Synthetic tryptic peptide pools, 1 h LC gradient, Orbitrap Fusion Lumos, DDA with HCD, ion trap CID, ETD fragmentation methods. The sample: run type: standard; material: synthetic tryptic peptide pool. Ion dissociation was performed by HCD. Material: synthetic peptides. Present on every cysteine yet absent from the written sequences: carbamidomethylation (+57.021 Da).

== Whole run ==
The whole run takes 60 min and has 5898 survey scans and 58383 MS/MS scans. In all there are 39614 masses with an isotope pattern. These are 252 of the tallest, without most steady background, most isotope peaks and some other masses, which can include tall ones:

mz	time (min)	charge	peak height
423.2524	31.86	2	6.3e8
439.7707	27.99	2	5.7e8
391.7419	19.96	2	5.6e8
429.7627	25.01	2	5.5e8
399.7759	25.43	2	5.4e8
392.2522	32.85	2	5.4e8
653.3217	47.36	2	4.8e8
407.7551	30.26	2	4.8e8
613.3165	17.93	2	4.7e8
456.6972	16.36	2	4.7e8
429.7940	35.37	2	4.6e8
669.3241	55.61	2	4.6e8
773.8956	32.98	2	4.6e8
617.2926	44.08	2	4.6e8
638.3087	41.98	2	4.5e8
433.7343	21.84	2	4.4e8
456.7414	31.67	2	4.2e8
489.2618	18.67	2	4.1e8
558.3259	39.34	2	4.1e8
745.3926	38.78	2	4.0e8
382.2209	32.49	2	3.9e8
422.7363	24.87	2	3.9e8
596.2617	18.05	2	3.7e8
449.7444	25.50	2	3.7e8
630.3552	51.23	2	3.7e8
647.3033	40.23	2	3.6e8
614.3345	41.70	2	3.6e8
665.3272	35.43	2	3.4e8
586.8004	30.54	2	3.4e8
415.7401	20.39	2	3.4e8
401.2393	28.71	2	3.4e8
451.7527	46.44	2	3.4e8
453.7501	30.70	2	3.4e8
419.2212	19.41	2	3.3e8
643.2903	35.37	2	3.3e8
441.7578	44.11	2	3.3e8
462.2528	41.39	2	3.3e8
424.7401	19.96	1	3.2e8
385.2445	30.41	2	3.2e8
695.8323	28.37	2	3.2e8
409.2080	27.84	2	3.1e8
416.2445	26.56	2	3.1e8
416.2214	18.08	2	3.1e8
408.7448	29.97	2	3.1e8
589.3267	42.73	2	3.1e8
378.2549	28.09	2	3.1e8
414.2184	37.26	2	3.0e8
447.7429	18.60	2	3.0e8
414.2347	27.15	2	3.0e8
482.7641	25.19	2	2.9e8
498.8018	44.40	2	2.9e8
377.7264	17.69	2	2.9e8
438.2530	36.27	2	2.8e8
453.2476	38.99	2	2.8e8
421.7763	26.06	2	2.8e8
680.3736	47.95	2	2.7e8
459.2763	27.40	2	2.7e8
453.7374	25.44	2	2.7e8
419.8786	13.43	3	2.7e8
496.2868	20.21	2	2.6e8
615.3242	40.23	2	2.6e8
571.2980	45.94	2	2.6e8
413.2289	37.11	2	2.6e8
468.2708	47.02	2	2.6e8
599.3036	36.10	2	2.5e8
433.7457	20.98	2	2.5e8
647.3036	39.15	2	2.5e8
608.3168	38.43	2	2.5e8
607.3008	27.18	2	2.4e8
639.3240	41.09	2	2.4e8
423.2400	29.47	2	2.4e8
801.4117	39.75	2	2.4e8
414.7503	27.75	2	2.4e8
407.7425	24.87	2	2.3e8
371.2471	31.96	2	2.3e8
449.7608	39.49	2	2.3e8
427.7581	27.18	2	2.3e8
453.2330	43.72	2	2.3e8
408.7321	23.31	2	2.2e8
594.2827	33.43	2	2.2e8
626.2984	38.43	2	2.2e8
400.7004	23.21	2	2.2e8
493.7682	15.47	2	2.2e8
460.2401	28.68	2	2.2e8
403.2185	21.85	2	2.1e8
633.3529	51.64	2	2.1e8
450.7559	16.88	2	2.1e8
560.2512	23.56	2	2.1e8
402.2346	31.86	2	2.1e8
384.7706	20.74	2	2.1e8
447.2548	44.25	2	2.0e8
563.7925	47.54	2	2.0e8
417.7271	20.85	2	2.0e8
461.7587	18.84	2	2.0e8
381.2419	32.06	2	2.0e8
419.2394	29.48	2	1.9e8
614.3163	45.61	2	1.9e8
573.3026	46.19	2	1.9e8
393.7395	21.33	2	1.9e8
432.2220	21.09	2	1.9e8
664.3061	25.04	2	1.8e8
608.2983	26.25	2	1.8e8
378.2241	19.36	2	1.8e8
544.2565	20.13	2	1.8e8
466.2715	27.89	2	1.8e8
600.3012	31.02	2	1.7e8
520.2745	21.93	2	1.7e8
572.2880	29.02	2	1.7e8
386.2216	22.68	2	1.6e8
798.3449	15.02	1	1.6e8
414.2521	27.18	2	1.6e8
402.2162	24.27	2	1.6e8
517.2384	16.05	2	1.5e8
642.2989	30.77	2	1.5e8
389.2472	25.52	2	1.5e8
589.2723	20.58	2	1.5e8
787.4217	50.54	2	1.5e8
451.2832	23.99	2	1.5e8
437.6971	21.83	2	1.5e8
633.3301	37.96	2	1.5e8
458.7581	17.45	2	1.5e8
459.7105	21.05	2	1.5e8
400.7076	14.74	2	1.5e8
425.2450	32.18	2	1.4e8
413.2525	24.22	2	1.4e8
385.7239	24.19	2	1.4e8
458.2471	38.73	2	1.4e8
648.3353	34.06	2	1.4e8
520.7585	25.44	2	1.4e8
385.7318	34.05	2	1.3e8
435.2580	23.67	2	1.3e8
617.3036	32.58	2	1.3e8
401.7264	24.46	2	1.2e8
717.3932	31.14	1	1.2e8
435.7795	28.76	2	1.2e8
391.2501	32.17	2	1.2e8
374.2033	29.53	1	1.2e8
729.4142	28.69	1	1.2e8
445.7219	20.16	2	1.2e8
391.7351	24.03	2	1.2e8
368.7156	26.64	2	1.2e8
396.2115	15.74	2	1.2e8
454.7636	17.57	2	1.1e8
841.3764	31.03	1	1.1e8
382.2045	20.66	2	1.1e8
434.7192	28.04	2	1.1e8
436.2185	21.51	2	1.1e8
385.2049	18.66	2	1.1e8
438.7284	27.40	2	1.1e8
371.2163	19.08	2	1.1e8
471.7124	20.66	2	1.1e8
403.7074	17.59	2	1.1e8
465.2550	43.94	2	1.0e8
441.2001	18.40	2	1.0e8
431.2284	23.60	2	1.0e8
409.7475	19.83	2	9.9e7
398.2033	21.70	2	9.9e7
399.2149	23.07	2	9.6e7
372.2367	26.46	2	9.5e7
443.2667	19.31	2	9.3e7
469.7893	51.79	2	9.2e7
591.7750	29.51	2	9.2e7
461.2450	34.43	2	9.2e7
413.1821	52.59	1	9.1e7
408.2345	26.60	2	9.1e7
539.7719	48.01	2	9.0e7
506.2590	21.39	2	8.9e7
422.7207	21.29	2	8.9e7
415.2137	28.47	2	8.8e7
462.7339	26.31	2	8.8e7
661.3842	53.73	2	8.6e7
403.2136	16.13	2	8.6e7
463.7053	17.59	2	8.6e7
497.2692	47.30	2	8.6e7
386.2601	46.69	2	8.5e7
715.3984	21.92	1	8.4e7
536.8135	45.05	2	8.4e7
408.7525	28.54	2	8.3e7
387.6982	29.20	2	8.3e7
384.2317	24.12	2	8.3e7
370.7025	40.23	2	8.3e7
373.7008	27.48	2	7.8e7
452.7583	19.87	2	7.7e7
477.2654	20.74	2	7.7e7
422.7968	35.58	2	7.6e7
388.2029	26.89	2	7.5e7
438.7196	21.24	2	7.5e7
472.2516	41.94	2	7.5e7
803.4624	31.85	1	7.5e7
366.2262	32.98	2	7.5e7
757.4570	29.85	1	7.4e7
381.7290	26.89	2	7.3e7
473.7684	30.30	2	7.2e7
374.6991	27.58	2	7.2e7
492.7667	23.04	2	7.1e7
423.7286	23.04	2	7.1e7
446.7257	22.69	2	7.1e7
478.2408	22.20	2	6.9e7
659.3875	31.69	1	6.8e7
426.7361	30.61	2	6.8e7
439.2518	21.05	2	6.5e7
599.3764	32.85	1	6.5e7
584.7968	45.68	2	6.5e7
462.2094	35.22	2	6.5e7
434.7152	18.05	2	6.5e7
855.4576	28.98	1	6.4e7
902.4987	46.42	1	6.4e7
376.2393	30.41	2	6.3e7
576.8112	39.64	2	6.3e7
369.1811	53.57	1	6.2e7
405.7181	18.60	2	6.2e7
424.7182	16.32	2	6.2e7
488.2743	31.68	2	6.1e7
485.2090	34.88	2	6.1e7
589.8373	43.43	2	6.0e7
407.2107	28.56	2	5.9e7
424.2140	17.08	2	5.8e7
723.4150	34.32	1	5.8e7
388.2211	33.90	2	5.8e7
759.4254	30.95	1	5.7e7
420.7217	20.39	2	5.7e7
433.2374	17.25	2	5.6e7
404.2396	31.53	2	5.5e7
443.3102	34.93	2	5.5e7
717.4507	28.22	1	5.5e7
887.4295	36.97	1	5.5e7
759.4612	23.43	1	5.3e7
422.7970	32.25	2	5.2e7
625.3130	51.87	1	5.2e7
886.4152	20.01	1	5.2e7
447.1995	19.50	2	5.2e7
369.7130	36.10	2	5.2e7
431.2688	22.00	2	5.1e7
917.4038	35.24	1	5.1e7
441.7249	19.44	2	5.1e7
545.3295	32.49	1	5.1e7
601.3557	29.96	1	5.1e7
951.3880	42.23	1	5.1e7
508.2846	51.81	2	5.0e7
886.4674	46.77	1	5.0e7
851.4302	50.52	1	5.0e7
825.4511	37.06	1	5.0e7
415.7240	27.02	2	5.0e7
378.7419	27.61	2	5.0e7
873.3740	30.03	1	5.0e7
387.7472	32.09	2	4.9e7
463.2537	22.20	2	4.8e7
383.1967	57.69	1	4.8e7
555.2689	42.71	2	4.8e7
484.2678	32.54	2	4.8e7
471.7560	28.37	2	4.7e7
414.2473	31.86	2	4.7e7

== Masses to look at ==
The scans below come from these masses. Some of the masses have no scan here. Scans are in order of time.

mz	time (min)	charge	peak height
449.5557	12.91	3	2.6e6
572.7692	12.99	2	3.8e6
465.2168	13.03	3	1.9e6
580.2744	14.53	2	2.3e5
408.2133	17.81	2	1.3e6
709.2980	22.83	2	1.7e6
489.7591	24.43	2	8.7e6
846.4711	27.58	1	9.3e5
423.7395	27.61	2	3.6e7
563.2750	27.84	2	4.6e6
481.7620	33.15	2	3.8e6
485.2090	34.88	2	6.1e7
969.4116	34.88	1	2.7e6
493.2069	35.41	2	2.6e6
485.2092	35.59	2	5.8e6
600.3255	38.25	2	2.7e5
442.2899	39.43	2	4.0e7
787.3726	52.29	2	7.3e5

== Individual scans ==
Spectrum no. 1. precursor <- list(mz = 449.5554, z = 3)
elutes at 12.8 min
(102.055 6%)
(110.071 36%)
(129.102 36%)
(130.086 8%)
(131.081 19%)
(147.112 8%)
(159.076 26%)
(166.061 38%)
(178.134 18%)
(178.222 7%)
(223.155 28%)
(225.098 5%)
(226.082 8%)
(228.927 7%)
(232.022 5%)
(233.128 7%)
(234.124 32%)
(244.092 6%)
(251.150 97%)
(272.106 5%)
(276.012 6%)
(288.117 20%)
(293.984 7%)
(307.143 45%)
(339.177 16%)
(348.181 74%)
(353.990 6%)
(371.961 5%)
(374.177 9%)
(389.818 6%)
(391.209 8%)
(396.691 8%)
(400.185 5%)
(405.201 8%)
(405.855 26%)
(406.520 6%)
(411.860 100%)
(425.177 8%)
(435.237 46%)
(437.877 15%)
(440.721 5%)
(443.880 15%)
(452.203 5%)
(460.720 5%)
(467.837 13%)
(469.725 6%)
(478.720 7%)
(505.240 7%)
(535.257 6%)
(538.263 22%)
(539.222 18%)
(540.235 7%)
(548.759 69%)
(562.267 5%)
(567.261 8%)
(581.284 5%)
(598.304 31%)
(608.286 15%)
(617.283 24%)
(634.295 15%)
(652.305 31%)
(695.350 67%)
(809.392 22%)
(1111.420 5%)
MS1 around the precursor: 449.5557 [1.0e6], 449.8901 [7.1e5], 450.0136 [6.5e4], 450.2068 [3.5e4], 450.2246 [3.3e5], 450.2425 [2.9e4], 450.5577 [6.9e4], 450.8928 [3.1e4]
Sequence: LHSAENPYKCK [99%]
Fragment assignments: 102.055 (Imm-E), 110.071 (Imm-H), 129.102 (y1-H2O), 130.086 (y1-NH3), 131.081 (SA-CO internal), 147.112 (y1), 159.076 (SA internal), 223.155 (a2), 225.098 (HS internal), 226.082 (EN-H2O internal), 244.092 (EN internal), 251.150 (b2), 288.117 (SAE internal), 307.143 (y2), 348.181 (y5²⁺), 391.209 (b4-H2O), 396.691 (y6-NH3²⁺), 405.201 (y6²⁺), 411.860 (y10³⁺), 425.177 (HSAE internal), 435.237 (y3), 443.880 (parent-NH3³⁺), 460.720 (y7-H2O²⁺), 469.725 (y7²⁺), 505.240 (y8²⁺), 538.263 (b5), 548.759 (y9²⁺), 598.304 (y4), 608.286 (y10-H2O²⁺), 617.283 (y10²⁺), 634.295 (b6-H2O), 652.305 (b6), 695.350 (y5), 809.392 (y6)

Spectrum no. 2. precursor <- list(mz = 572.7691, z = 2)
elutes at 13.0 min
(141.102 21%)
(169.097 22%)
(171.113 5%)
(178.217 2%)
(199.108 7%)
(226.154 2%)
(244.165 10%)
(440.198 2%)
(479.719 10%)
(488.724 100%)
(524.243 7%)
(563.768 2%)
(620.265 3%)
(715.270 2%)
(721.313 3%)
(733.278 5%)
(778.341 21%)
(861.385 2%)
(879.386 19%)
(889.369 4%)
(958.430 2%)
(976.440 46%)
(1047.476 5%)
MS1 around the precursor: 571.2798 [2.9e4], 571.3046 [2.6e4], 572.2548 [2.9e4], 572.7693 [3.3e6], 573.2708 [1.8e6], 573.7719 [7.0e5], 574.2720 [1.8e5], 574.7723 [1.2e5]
Sequence: PAPTGTSCEPK [99%]
Fragment assignments: 141.102 (a2), 169.097 (b2), 171.113 (PT-CO internal), 199.108 (PT internal), 226.154 (y2-H2O), 244.165 (y2), 440.198 (y8²⁺), 479.719 (y9-H2O²⁺), 488.724 (y9²⁺), 524.243 (y10²⁺), 563.768 (parent-H2O²⁺), 620.265 (y5), 721.313 (y6), 778.341 (y7), 879.386 (y8), 958.430 (y9-H2O), 976.440 (y9), 1047.476 (y10)

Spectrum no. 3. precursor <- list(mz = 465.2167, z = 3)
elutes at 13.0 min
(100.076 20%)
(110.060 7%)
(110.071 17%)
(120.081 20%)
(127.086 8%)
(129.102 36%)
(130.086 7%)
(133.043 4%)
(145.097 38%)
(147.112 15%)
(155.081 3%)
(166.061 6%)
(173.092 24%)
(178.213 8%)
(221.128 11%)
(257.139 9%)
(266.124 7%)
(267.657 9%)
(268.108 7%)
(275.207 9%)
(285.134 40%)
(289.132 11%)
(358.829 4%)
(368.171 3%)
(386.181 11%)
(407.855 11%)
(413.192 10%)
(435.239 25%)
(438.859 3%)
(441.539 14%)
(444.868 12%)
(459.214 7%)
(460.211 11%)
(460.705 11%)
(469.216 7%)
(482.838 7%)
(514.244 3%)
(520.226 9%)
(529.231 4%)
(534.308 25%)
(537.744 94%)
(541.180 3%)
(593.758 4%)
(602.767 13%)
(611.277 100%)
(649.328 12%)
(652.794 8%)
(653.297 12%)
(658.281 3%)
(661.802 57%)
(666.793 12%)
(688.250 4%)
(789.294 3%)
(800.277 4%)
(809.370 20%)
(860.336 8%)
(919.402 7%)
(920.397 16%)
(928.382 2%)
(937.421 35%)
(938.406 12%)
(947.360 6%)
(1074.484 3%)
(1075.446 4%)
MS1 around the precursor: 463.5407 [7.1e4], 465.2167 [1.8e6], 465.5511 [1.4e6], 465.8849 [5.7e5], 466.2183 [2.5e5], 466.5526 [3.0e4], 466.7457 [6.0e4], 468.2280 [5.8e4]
Sequence: ATFHQCDVCKK [99%]
Fragment assignments: 110.071 (Imm-H), 120.081 (Imm-F), 129.102 (y1-H2O), 130.086 (y1-NH3), 133.043 (Imm-C(cam)), 145.097 (a2), 147.112 (y1), 155.081 (b2-H2O), 173.092 (b2), 257.139 (FH-CO internal), 266.124 (HQ internal), 267.657 (y4²⁺), 275.207 (y2), 285.134 (FH internal), 289.132 (CK internal), 358.829 (y8³⁺), 368.171 (TFH-H2O internal), 386.181 (TFH internal), 407.855 (y9³⁺), 413.192 (FHQ internal), 435.239 (y3), 441.539 (y10³⁺), 459.214 (parent-H2O³⁺), 460.211 (y7-H2O²⁺), 460.705 (y7-NH3²⁺), 469.216 (y7²⁺), 514.244 (TFHQ internal), 529.231 (y8-NH3²⁺), 534.308 (y4), 537.744 (y8²⁺), 541.180 (HQCD internal), 602.767 (y9-NH3²⁺), 611.277 (y9²⁺), 649.328 (y5), 652.794 (y10-H2O²⁺), 653.297 (y10-NH3²⁺), 661.802 (y10²⁺), 809.370 (y6), 860.336 (b7), 919.402 (y7-H2O), 920.397 (y7-NH3), 937.421 (y7), 1074.484 (y8)

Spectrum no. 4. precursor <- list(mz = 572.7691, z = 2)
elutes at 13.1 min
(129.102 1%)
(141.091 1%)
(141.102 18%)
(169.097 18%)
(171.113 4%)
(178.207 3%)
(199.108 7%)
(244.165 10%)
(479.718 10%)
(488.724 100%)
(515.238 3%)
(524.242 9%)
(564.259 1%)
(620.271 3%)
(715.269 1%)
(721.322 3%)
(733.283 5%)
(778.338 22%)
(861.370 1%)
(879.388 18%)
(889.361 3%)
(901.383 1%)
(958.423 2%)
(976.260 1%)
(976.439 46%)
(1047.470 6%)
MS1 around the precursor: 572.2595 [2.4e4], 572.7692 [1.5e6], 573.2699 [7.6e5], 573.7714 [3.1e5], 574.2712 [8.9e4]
The same precursor as scan 2 and at about the same time. Recurring here: that scan's y5, y6, y7, y8, y9, y9²⁺, y10 and y10²⁺.
Sequence: PAPTGTSCEPK [99%]
Fragment assignments: 129.102 (y1-H2O), 141.102 (a2), 169.097 (b2), 171.113 (PT-CO internal), 199.108 (PT internal), 244.165 (y2), 479.718 (y9-H2O²⁺), 488.724 (y9²⁺), 524.242 (y10²⁺), 564.259 (parent-NH3²⁺), 620.271 (y5), 721.322 (y6), 778.338 (y7), 861.370 (y8-H2O), 879.388 (y8), 958.423 (y9-H2O), 976.439 (y9), 1047.470 (y10)

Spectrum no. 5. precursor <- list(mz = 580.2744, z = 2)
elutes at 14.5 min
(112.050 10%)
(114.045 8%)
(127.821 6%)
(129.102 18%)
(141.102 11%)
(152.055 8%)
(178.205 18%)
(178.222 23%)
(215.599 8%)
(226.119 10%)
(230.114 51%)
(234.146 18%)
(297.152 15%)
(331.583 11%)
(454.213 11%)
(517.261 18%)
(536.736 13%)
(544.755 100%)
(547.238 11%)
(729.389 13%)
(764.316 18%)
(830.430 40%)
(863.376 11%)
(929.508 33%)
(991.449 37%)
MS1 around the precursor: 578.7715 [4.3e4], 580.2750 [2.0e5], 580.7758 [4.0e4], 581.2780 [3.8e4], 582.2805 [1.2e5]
Sequence: APGAVCSPGESK [99%]
Fragment assignments: 129.102 (y1-H2O), 141.102 (a2), 226.119 (b3), 234.146 (y2), 297.152 (b4), 517.261 (y5), 544.755 (y11²⁺), 764.316 (y7), 863.376 (y8), 991.449 (y10)

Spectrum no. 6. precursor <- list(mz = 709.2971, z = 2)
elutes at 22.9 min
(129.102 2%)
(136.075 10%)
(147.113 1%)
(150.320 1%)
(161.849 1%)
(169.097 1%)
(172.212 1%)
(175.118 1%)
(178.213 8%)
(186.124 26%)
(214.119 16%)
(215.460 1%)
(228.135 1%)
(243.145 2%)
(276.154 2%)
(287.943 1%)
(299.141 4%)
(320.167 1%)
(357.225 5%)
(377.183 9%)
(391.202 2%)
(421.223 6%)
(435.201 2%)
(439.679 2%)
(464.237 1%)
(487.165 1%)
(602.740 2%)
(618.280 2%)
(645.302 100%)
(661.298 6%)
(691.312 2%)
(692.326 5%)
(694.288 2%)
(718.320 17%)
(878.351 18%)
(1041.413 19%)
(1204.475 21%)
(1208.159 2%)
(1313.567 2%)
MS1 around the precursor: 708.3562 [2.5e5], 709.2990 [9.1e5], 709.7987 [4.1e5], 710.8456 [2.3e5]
Sequence: NVYYCGPECQK [99%]
Fragment assignments: 129.102 (y1-H2O), 136.075 (Imm-Y), 147.113 (y1), 186.124 (a2), 214.119 (b2), 377.183 (b3), 435.201 (y3), 439.679 (y7²⁺), 487.165 (YYC internal), 602.740 (y9²⁺), 661.298 (y5), 718.320 (y6), 878.351 (y7), 1041.413 (y8), 1204.475 (y9)

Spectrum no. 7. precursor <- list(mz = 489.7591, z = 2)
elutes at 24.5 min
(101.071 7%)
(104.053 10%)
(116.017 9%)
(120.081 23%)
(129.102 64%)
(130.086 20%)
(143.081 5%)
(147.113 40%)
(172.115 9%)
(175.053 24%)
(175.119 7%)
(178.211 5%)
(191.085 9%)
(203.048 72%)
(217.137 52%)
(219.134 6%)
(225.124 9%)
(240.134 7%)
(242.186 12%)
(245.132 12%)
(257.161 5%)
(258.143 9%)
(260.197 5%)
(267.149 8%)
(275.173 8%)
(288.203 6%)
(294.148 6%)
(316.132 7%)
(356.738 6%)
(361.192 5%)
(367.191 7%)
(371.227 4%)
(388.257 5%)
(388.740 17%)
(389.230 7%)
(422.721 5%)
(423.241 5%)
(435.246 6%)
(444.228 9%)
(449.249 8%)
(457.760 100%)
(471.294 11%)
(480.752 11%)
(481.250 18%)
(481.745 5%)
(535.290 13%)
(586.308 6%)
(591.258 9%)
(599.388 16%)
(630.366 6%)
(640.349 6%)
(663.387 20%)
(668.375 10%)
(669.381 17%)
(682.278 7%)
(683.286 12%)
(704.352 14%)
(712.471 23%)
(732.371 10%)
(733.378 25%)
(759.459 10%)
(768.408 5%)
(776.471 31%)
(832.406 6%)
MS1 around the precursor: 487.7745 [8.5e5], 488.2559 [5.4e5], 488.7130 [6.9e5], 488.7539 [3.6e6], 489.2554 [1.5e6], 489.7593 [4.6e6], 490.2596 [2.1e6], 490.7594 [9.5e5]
Sequence: (ac)-CLKM(ox)LQK [90%]
Fragment assignments: 101.071 (Imm-Q), 104.053 (Imm-M), 129.102 (y1-H2O), 130.086 (y1-NH3), 147.113 (y1), 175.053 (a1), 203.048 (b1), 257.161 (y2-H2O), 258.143 (y2-NH3), 275.173 (y2), 316.132 (b2), 356.738 (y6-CH4SO²⁺), 371.227 (y3-NH3), 388.257 (y3), 388.740 (y6²⁺), 444.228 (b3), 457.760 (parent-CH4SO²⁺), 471.294 (y4-CH4SO), 480.752 (parent-H2O²⁺), 481.250 (parent-NH3²⁺), 535.290 (y4), 591.258 (b4), 599.388 (y5-CH4SO), 640.349 (b5-CH4SO), 663.387 (y5), 704.352 (b5), 712.471 (y6-CH4SO), 768.408 (b6-CH4SO), 776.471 (y6), 832.406 (b6)

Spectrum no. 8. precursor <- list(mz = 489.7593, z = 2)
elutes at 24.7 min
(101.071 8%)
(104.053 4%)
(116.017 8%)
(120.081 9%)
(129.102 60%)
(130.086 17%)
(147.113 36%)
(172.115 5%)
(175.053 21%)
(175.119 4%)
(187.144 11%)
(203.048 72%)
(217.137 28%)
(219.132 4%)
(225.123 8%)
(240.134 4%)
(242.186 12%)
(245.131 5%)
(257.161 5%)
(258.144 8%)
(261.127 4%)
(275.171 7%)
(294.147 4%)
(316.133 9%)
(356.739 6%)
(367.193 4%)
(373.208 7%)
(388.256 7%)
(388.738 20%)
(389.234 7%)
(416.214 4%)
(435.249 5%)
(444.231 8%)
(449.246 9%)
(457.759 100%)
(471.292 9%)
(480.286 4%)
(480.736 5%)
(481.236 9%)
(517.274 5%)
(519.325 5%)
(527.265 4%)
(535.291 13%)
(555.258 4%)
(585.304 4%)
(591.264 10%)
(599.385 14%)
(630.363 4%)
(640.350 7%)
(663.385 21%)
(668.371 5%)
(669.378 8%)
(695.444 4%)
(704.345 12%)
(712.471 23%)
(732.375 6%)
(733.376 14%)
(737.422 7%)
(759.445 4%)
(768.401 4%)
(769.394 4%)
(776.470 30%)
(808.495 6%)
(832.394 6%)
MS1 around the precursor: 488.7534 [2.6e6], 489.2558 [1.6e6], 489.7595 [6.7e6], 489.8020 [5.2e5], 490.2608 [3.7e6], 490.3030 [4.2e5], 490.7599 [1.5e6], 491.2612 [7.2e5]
The same precursor as scan 7 and at about the same time. The peaks in common include that scan's b5, y1, y2, y3, y4, y5, y6 and y6²⁺.
Sequence: (ac)-CLKM(ox)LQK [90%]
Fragment assignments: 101.071 (Imm-Q), 104.053 (Imm-M), 129.102 (y1-H2O), 130.086 (y1-NH3), 147.113 (y1), 175.053 (a1), 203.048 (b1), 257.161 (y2-H2O), 258.144 (y2-NH3), 275.171 (y2), 316.133 (b2), 356.739 (y6-CH4SO²⁺), 388.256 (y3), 388.738 (y6²⁺), 444.231 (b3), 457.759 (parent-CH4SO²⁺), 471.292 (y4-CH4SO), 527.265 (b4-CH4SO), 535.291 (y4), 591.264 (b4), 599.385 (y5-CH4SO), 640.350 (b5-CH4SO), 663.385 (y5), 704.345 (b5), 712.471 (y6-CH4SO), 759.445 (y6-NH3), 776.470 (y6)

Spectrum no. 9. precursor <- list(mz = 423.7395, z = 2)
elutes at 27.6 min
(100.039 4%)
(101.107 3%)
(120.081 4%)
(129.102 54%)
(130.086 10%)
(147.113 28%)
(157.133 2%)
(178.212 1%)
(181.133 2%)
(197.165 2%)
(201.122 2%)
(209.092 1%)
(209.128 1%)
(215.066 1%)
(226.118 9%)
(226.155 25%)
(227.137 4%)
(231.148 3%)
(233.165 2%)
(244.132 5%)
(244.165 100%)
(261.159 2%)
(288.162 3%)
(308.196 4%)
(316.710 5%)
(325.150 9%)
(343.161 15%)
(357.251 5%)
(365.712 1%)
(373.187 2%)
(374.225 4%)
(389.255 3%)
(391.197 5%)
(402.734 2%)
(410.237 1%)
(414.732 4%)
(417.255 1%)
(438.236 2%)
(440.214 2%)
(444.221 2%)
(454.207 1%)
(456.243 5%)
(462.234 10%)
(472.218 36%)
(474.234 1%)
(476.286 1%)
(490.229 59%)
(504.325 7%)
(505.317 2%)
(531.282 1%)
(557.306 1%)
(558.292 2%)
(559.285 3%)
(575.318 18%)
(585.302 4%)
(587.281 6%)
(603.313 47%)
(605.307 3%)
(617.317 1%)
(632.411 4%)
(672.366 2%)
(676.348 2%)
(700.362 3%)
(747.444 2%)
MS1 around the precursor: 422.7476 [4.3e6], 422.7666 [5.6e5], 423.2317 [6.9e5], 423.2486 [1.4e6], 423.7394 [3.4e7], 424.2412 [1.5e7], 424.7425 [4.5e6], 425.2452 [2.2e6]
Sequence: (ac)-GDKFIPK [85%] / anything else [15%]
Fragment assignments: 100.039 (b1), 101.107 (Imm-K), 120.081 (Imm-F), 129.102 (y1-H2O), 130.086 (y1-NH3), 147.113 (y1), 215.066 (b2), 226.155 (y2-H2O), 227.137 (y2-NH3), 233.165 (FI-CO internal), 244.165 (y2), 261.159 (FI internal), 308.196 (y5-NH3²⁺), 316.710 (y5²⁺), 325.150 (b3-H2O), 343.161 (b3), 357.251 (y3), 365.712 (y6-NH3²⁺), 374.225 (y6²⁺), 389.255 (KFI internal), 391.197 (DKF internal), 414.732 (parent-H2O²⁺), 462.234 (a4), 472.218 (b4-H2O), 490.229 (b4), 575.318 (a5), 585.302 (b5-H2O), 603.313 (b5), 632.411 (y5), 672.366 (a6), 700.362 (b6), 747.444 (y6)

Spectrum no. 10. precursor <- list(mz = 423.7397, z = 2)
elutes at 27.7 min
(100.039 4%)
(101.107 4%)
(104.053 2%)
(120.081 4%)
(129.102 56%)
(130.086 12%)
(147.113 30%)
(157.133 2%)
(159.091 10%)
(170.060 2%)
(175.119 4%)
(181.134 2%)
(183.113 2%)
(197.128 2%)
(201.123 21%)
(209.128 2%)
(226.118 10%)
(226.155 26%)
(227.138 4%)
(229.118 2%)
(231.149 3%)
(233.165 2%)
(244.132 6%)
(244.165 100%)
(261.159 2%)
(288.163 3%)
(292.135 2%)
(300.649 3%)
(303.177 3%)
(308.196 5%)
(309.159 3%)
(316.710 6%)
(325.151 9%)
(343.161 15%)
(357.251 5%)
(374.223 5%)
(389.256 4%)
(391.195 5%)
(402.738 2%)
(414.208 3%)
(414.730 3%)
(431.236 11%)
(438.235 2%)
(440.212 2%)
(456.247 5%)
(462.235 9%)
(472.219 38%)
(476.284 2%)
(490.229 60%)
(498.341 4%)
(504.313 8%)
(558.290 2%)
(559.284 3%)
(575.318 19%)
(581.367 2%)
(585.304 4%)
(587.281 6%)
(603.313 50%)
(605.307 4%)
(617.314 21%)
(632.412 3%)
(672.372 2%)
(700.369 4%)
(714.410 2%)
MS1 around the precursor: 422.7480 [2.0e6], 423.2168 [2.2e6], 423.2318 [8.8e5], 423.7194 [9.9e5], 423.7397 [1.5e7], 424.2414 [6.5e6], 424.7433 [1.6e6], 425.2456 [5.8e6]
Same precursor as scan 9 and at about the same time. Shared peaks include scan 9's b5, b6, y1, y2, y3, y5, y5²⁺ and y6²⁺.
Sequence: (ac)-GDKFIPK [85%] / anything else [15%]
Fragment assignments: 100.039 (b1), 101.107 (Imm-K), 120.081 (Imm-F), 129.102 (y1-H2O), 130.086 (y1-NH3), 147.113 (y1), 226.155 (y2-H2O), 227.138 (y2-NH3), 233.165 (FI-CO internal), 244.165 (y2), 261.159 (FI internal), 308.196 (y5-NH3²⁺), 316.710 (y5²⁺), 325.151 (b3-H2O), 343.161 (b3), 357.251 (y3), 374.223 (y6²⁺), 389.256 (KFI internal), 391.195 (DKF internal), 414.730 (parent-H2O²⁺), 462.235 (a4), 472.219 (b4-H2O), 490.229 (b4), 504.313 (y4), 575.318 (a5), 585.304 (b5-H2O), 603.313 (b5), 632.412 (y5), 672.372 (a6), 700.369 (b6)

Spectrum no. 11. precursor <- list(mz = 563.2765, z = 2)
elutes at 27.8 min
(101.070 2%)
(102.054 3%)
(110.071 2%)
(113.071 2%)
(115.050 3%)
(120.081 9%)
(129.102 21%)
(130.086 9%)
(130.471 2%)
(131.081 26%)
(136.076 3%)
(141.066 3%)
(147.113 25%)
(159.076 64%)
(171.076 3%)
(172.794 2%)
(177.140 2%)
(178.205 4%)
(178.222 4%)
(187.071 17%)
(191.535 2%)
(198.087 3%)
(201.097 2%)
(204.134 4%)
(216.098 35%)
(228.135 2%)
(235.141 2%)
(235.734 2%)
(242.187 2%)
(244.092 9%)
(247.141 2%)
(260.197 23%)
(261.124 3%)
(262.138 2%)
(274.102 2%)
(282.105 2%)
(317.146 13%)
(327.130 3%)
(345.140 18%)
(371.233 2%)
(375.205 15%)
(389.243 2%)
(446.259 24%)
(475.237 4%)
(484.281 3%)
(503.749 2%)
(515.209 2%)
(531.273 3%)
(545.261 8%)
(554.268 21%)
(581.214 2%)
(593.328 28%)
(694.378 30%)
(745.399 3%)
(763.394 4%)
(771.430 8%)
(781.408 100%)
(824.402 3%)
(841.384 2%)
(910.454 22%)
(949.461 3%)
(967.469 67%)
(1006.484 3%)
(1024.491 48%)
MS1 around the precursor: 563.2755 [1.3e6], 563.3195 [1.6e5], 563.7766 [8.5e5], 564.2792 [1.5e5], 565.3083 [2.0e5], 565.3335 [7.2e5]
Sequence: TGGESTFGELK [99%]
Fragment assignments: 102.054 (Imm-E), 115.050 (GG internal), 120.081 (Imm-F), 129.102 (y1-H2O), 130.086 (y1-NH3), 131.081 (a2), 141.066 (b2-H2O), 147.113 (y1), 159.076 (b2), 187.071 (GE internal), 198.087 (b3-H2O), 216.098 (b3), 242.187 (y2-H2O), 244.092 (GGE internal), 260.197 (y2), 274.102 (GES internal), 317.146 (a4), 327.130 (b4-H2O), 345.140 (b4), 389.243 (y3), 446.259 (y4), 475.237 (y9-H2O²⁺), 503.749 (y10-H2O²⁺), 515.209 (b6-H2O), 554.268 (parent-H2O²⁺), 593.328 (y5), 694.378 (y6), 763.394 (y7-H2O), 781.408 (y7), 910.454 (y8), 949.461 (y9-H2O), 967.469 (y9), 1006.484 (y10-H2O), 1024.491 (y10)

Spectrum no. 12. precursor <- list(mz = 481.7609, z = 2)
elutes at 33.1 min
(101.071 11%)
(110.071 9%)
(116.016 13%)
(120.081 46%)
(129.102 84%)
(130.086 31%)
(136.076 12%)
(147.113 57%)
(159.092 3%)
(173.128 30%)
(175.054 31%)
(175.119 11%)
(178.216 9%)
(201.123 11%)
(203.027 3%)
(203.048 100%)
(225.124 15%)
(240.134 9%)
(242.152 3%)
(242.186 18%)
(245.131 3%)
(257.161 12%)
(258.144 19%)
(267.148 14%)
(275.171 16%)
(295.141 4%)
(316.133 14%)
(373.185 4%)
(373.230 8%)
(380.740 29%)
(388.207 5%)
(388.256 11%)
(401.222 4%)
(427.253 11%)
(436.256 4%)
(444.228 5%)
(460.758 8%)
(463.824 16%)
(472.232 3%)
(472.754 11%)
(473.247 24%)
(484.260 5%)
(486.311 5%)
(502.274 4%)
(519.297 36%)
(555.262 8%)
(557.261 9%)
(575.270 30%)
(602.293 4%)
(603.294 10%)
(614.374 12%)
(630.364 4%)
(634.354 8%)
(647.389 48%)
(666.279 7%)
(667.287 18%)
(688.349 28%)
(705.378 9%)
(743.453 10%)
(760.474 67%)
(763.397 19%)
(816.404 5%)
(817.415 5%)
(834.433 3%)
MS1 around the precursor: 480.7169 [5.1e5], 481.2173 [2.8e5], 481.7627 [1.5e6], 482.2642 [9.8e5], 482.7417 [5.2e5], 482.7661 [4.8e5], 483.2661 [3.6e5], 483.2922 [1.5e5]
Against scan 7, the neutral mass is about 16.00 Da lighter. The peaks in common include that scan's b1, b2, b3, y1, y2 and y3. Shifted by that mass: scan 7's b4 to 575.270, b5 to 688.349, b6 to 816.404, y4 to 519.297, y5 to 647.389.
Sequence: (ac)-CLKMLQK [90%]
Fragment assignments: 101.071 (Imm-Q), 129.102 (y1-H2O), 130.086 (y1-NH3), 147.113 (y1), 175.054 (a1), 203.048 (b1), 242.152 (LQ internal), 242.186 (LK internal), 245.131 (ML internal), 257.161 (y2-H2O), 258.144 (y2-NH3), 275.171 (y2), 316.133 (b2), 373.230 (LKM internal), 380.740 (y6²⁺), 388.256 (y3), 444.228 (b3), 472.754 (parent-H2O²⁺), 473.247 (parent-NH3²⁺), 486.311 (LKML internal), 502.274 (y4-NH3), 519.297 (y4), 557.261 (b4-H2O), 575.270 (b4), 630.364 (y5-NH3), 647.389 (y5), 688.349 (b5), 743.453 (y6-NH3), 760.474 (y6), 816.404 (b6), 817.415 (b6 iso1)

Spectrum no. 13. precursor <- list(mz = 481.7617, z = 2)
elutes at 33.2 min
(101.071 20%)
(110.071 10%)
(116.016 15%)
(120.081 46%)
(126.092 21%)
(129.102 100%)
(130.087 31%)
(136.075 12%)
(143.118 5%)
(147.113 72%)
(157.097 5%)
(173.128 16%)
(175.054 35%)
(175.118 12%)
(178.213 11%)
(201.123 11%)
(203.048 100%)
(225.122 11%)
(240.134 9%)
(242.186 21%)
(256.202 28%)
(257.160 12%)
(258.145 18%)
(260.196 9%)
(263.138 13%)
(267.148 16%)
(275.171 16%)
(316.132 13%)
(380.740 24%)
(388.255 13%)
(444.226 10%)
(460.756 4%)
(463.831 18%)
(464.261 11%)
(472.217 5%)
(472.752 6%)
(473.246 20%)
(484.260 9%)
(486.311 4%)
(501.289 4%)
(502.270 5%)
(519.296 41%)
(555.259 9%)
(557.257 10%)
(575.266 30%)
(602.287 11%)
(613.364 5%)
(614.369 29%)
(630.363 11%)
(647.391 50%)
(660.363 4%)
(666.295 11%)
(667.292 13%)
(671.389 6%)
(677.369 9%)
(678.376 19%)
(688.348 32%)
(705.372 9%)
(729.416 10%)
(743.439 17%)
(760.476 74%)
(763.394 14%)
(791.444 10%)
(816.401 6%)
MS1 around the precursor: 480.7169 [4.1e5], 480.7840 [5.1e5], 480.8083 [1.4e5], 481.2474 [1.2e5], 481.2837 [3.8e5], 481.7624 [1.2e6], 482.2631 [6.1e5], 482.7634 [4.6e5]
The same precursor as scan 12 and at about the same time. Recurring here: scan 12's b6, y1, y2, y3, y4, y5, y6 and y6²⁺.
Sequence: (ac)-CLKMLQK [90%]
Fragment assignments: 101.071 (Imm-Q), 129.102 (y1-H2O), 130.087 (y1-NH3), 147.113 (y1), 175.054 (a1), 203.048 (b1), 242.186 (LK internal), 257.160 (y2-H2O), 258.145 (y2-NH3), 275.171 (y2), 316.132 (b2), 380.740 (y6²⁺), 388.255 (y3), 444.226 (b3), 472.752 (parent-H2O²⁺), 473.246 (parent-NH3²⁺), 486.311 (LKML internal), 502.270 (y4-NH3), 519.296 (y4), 557.257 (b4-H2O), 575.266 (b4), 630.363 (y5-NH3), 647.391 (y5), 688.348 (b5), 743.439 (y6-NH3), 760.476 (y6), 816.401 (b6)

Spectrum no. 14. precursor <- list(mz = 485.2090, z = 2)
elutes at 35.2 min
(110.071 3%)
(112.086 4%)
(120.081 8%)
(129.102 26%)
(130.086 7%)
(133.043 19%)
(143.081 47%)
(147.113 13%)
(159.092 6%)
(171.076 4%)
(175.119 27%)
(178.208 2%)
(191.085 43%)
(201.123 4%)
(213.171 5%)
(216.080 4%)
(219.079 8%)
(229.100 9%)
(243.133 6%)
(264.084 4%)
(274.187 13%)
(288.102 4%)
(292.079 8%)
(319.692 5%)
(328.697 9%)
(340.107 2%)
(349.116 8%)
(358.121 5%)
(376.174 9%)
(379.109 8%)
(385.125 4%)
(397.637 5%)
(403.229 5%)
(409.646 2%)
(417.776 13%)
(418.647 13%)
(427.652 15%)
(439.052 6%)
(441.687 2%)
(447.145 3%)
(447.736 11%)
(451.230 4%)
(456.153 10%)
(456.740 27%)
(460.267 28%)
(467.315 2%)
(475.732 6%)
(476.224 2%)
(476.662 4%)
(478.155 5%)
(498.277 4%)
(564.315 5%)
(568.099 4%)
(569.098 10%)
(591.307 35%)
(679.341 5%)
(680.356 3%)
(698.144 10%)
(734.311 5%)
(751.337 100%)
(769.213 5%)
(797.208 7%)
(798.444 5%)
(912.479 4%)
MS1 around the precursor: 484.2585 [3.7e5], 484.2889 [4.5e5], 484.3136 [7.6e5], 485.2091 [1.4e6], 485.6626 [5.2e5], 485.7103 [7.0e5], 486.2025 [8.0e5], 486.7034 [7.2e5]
Sequence: SMCMWVR [99%]
Fragment assignments: 112.086 (Imm-R-NH3), 133.043 (Imm-C(cam)), 159.092 (Imm-W), 175.119 (y1), 191.085 (a2), 219.079 (b2), 264.084 (MC-CO internal), 274.187 (y2), 292.079 (MC internal), 376.174 (y5²⁺), 379.109 (b3), 460.267 (y3), 478.155 (CMW internal), 591.307 (y4), 734.311 (y5-NH3), 751.337 (y5)

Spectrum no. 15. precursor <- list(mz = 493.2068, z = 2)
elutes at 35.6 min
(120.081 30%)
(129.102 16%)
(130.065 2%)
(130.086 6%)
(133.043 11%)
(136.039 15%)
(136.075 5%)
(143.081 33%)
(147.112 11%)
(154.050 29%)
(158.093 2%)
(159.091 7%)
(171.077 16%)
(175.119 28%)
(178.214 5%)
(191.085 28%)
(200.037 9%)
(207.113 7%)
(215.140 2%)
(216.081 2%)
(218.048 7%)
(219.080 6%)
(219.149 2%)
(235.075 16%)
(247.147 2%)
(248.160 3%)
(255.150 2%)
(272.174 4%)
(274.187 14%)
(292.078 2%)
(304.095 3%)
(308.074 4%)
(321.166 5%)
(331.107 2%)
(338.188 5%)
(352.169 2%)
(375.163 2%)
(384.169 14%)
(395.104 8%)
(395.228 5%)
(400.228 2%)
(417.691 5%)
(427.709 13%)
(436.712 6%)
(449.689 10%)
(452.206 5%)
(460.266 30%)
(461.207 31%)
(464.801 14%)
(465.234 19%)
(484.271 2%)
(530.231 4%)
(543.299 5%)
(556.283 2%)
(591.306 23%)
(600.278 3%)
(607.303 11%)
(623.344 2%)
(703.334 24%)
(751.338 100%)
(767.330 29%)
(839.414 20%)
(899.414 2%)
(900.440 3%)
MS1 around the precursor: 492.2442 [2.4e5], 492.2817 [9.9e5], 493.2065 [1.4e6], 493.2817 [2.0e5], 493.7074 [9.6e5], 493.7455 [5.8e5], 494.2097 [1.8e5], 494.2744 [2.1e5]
Against scan 14, this peptide measures about 16.00 Da heavier. Shared peaks include scan 14's y1, y2, y3, y4 and y5. Shifted by that mass: that scan's b2 to 235.075, b3 to 395.104.
Sequence: SM(ox)CMWVR [98%]
Fragment assignments: 133.043 (Imm-C(cam)), 158.093 (y1-NH3), 159.091 (Imm-W), 171.077 (b2-CH4SO), 175.119 (y1), 235.075 (b2), 274.187 (y2), 331.107 (b3-CH4SO), 395.104 (b3), 417.691 (y6-CH4SO²⁺), 449.689 (y6²⁺), 460.266 (y3), 461.207 (parent-CH4SO²⁺), 591.306 (y4), 751.338 (y5)

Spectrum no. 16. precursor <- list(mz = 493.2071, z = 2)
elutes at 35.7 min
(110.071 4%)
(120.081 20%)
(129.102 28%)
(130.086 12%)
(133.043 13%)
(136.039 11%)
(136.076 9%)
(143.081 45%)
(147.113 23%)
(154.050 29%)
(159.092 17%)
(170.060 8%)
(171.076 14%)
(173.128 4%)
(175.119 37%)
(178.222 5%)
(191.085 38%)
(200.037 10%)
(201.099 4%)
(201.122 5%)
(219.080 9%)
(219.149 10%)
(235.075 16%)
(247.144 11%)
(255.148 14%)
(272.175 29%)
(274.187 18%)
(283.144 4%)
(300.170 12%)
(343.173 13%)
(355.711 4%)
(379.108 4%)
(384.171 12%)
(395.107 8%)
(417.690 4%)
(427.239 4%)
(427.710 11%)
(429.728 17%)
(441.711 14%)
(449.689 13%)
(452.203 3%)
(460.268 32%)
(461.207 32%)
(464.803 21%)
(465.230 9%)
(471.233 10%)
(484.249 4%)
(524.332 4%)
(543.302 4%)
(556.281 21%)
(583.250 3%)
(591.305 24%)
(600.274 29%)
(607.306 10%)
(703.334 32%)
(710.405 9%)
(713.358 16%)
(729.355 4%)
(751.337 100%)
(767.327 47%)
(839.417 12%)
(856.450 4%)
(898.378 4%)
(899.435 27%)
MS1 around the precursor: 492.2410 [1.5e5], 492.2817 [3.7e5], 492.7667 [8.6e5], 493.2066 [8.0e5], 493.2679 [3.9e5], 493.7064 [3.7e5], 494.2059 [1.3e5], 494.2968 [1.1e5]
The same precursor as scan 15 and at about the same time. A modification may sit on another residue here, which would move the fragments between the two sites. Shared peaks include scan 15's y1, y2, y3 and y6²⁺.
Sequence: SMCM(ox)WVR [65%] / SM(ox)CMWVR [35%]
The fragments leave the site open.
Fragment assignments, taking the likeliest candidate: 133.043 (Imm-C(cam)), 159.092 (Imm-W), 175.119 (y1), 191.085 (a2), 219.080 (b2), 274.187 (y2), 379.108 (b3), 384.171 (y5²⁺), 417.690 (y6-CH4SO²⁺), 449.689 (y6²⁺), 460.268 (y3), 461.207 (parent-CH4SO²⁺), 543.302 (y4-CH4SO), 607.306 (y4), 703.334 (y5-CH4SO), 767.327 (y5), 898.378 (y6)

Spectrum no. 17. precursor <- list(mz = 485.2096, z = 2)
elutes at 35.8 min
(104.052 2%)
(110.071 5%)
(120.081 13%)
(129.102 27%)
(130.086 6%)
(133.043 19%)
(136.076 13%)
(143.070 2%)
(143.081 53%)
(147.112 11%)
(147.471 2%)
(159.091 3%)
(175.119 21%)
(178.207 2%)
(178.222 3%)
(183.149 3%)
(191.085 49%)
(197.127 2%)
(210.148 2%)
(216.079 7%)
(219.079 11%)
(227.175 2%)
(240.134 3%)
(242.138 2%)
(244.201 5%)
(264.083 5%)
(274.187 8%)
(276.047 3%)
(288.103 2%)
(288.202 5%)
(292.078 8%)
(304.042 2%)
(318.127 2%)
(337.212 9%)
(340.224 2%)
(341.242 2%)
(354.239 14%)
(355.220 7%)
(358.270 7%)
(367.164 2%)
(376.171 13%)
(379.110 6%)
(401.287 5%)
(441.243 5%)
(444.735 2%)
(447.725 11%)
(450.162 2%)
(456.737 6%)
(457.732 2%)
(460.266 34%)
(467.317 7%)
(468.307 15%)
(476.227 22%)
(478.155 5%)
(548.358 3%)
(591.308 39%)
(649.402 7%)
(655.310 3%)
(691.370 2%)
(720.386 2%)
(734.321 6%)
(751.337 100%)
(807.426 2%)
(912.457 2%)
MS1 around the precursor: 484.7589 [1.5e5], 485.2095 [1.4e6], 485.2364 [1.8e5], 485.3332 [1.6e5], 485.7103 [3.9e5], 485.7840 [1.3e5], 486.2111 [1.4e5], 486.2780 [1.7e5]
Same precursor as scan 14. The peaks in common include that scan's b2, b3, y1, y2, y3, y4, y5 and y5²⁺.
Sequence: SMCMWVR [98%]
Fragment assignments: 104.052 (Imm-M), 133.043 (Imm-C(cam)), 159.091 (Imm-W), 175.119 (y1), 191.085 (a2), 219.079 (b2), 264.083 (MC-CO internal), 274.187 (y2), 292.078 (MC internal), 318.127 (MW internal), 376.171 (y5²⁺), 379.110 (b3), 460.266 (y3), 478.155 (CMW internal), 591.308 (y4), 751.337 (y5)

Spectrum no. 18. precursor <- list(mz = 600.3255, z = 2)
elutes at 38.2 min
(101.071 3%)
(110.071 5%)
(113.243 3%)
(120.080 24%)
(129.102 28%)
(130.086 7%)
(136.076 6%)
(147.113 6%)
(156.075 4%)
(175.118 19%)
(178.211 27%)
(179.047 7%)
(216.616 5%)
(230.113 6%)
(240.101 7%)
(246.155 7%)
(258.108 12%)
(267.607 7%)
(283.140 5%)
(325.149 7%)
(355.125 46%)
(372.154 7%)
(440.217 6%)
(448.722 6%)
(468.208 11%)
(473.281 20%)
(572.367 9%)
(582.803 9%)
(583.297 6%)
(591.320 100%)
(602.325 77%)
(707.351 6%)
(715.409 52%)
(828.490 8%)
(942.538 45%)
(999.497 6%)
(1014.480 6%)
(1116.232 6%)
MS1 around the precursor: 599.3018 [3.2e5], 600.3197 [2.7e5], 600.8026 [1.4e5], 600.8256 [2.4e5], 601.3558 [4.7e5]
Sequence: QENLIENLAR [99%]
Fragment assignments: 101.071 (a1), 175.118 (y1), 230.113 (a2), 240.101 (b2-H2O), 246.155 (y2), 258.108 (b2), 355.125 (b3-NH3), 372.154 (b3), 468.208 (b4-NH3), 473.281 (y4), 591.320 (parent-H2O²⁺), 602.325 (y5), 715.409 (y6), 828.490 (y7), 942.538 (y8)

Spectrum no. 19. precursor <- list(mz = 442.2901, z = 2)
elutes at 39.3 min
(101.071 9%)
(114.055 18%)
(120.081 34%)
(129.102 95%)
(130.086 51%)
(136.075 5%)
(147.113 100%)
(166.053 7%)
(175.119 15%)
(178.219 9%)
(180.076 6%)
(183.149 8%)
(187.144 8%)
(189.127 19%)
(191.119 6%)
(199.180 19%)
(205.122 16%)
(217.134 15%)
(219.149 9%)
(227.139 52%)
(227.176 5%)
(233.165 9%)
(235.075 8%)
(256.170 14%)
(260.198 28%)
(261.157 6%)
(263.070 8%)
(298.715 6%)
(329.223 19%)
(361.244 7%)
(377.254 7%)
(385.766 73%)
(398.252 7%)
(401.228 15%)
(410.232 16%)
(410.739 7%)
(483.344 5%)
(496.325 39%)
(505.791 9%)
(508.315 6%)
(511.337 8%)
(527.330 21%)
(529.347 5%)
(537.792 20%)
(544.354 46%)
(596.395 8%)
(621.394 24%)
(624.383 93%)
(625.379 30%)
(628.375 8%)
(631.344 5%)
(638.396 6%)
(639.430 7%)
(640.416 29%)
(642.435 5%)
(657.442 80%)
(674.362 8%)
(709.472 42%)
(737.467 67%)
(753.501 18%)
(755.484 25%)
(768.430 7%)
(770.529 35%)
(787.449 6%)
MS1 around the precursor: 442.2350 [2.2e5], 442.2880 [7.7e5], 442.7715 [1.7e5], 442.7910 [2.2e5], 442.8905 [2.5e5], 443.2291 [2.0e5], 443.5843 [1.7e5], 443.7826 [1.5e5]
Sequence: (ac)-ALLRQLK [40%] / (ac)-ALLRQIK [40%] / anything else [20%]
The I/L forms fit the peaks equally well.
Fragment assignments, taking the likeliest candidate: 101.071 (Imm-Q), 114.055 (b1), 129.102 (y1-H2O), 130.086 (y1-NH3), 147.113 (y1), 199.180 (LL-CO internal), 227.139 (b2), 227.176 (LL internal), 260.198 (y2), 329.223 (y5²⁺), 377.254 (y6-NH3²⁺), 385.766 (y6²⁺), 398.252 (LRQ internal), 496.325 (b4), 511.337 (LLRQ internal), 527.330 (y4-NH3), 544.354 (y4), 624.383 (b5), 640.416 (y5-NH3), 657.442 (y5), 709.472 (a6), 737.467 (b6), 753.501 (y6-NH3), 770.529 (y6)

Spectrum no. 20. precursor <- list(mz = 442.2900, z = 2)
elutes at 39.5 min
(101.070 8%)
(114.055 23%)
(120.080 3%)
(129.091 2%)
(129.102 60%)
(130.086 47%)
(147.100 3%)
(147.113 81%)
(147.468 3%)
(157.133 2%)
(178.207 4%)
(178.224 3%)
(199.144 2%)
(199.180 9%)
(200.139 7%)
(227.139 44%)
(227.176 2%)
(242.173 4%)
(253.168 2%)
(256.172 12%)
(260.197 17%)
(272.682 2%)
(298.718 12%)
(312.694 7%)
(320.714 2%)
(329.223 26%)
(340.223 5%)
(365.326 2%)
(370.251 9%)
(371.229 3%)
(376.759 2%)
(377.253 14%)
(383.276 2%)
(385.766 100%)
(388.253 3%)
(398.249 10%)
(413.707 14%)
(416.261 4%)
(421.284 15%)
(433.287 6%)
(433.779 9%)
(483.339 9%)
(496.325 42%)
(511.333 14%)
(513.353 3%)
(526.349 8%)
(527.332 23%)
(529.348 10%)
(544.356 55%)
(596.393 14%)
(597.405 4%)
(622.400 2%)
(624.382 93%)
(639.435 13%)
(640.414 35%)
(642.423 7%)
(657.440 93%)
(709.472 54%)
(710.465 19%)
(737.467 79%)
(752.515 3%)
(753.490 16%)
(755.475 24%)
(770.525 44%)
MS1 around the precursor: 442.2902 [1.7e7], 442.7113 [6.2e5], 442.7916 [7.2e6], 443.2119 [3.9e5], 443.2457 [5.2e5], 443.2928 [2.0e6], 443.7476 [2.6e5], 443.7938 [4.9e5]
Sequence: (ac)-ALLRQLK [45%] / (ac)-ALLRQIK [45%] / anything else [10%]
The I/L forms fit the peaks equally well.
Fragment assignments, taking the likeliest candidate: 101.070 (Imm-Q), 114.055 (b1), 129.102 (y1-H2O), 130.086 (y1-NH3), 147.113 (y1), 199.144 (a2), 199.180 (LL-CO internal), 227.139 (b2), 227.176 (LL internal), 260.197 (y2), 272.682 (y4²⁺), 312.694 (b5²⁺), 320.714 (y5-NH3²⁺), 329.223 (y5²⁺), 340.223 (b3), 371.229 (y3-NH3), 377.253 (y6-NH3²⁺), 383.276 (LLR internal), 385.766 (y6²⁺), 388.253 (y3), 398.249 (LRQ internal), 433.287 (parent-H2O²⁺), 433.779 (parent-NH3²⁺), 496.325 (b4), 511.333 (LLRQ internal), 526.349 (y4-H2O), 527.332 (y4-NH3), 544.356 (y4), 624.382 (b5), 640.414 (y5-NH3), 657.440 (y5), 709.472 (a6), 737.467 (b6), 753.490 (y6-NH3), 770.525 (y6)

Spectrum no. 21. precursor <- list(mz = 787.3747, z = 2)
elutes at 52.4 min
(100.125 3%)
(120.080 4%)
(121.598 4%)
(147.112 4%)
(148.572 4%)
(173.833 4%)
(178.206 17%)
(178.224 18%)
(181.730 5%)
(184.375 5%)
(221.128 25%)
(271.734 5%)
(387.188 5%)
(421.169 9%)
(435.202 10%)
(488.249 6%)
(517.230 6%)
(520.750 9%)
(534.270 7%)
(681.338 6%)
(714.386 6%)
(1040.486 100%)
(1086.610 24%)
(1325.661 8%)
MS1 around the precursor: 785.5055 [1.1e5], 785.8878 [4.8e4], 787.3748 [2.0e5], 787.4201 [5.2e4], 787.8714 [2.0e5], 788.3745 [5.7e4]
Sequence: TFDGLPFDFVGACK [90%]
Fragment assignments: 120.080 (Imm-F), 147.112 (y1), 221.128 (a2), 421.169 (b4), 435.202 (y4), 520.750 (y9²⁺), 534.270 (y5), 681.338 (y6), 1040.486 (b9)

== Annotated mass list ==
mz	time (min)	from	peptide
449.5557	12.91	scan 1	LHSAENPYKCK
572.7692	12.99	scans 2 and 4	PAPTGTSCEPK
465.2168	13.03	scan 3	ATFHQCDVCKK
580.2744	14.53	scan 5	APGAVCSPGESK
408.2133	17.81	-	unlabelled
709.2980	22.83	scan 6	NVYYCGPECQK
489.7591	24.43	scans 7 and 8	(ac)-CLKM(ox)LQK
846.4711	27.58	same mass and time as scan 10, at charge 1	(ac)-GDKFIPK
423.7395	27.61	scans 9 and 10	(ac)-GDKFIPK
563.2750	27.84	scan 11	TGGESTFGELK
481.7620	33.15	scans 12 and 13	(ac)-CLKMLQK
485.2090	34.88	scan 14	SMCMWVR
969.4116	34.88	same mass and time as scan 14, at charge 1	SMCMWVR
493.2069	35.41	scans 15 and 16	SM(ox)CMWVR
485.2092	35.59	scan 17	SMCMWVR
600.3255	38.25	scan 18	QENLIENLAR
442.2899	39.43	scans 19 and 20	(ac)-ALLRQLK (I or L uncertain)
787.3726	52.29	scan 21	TFDGLPFDFVGACK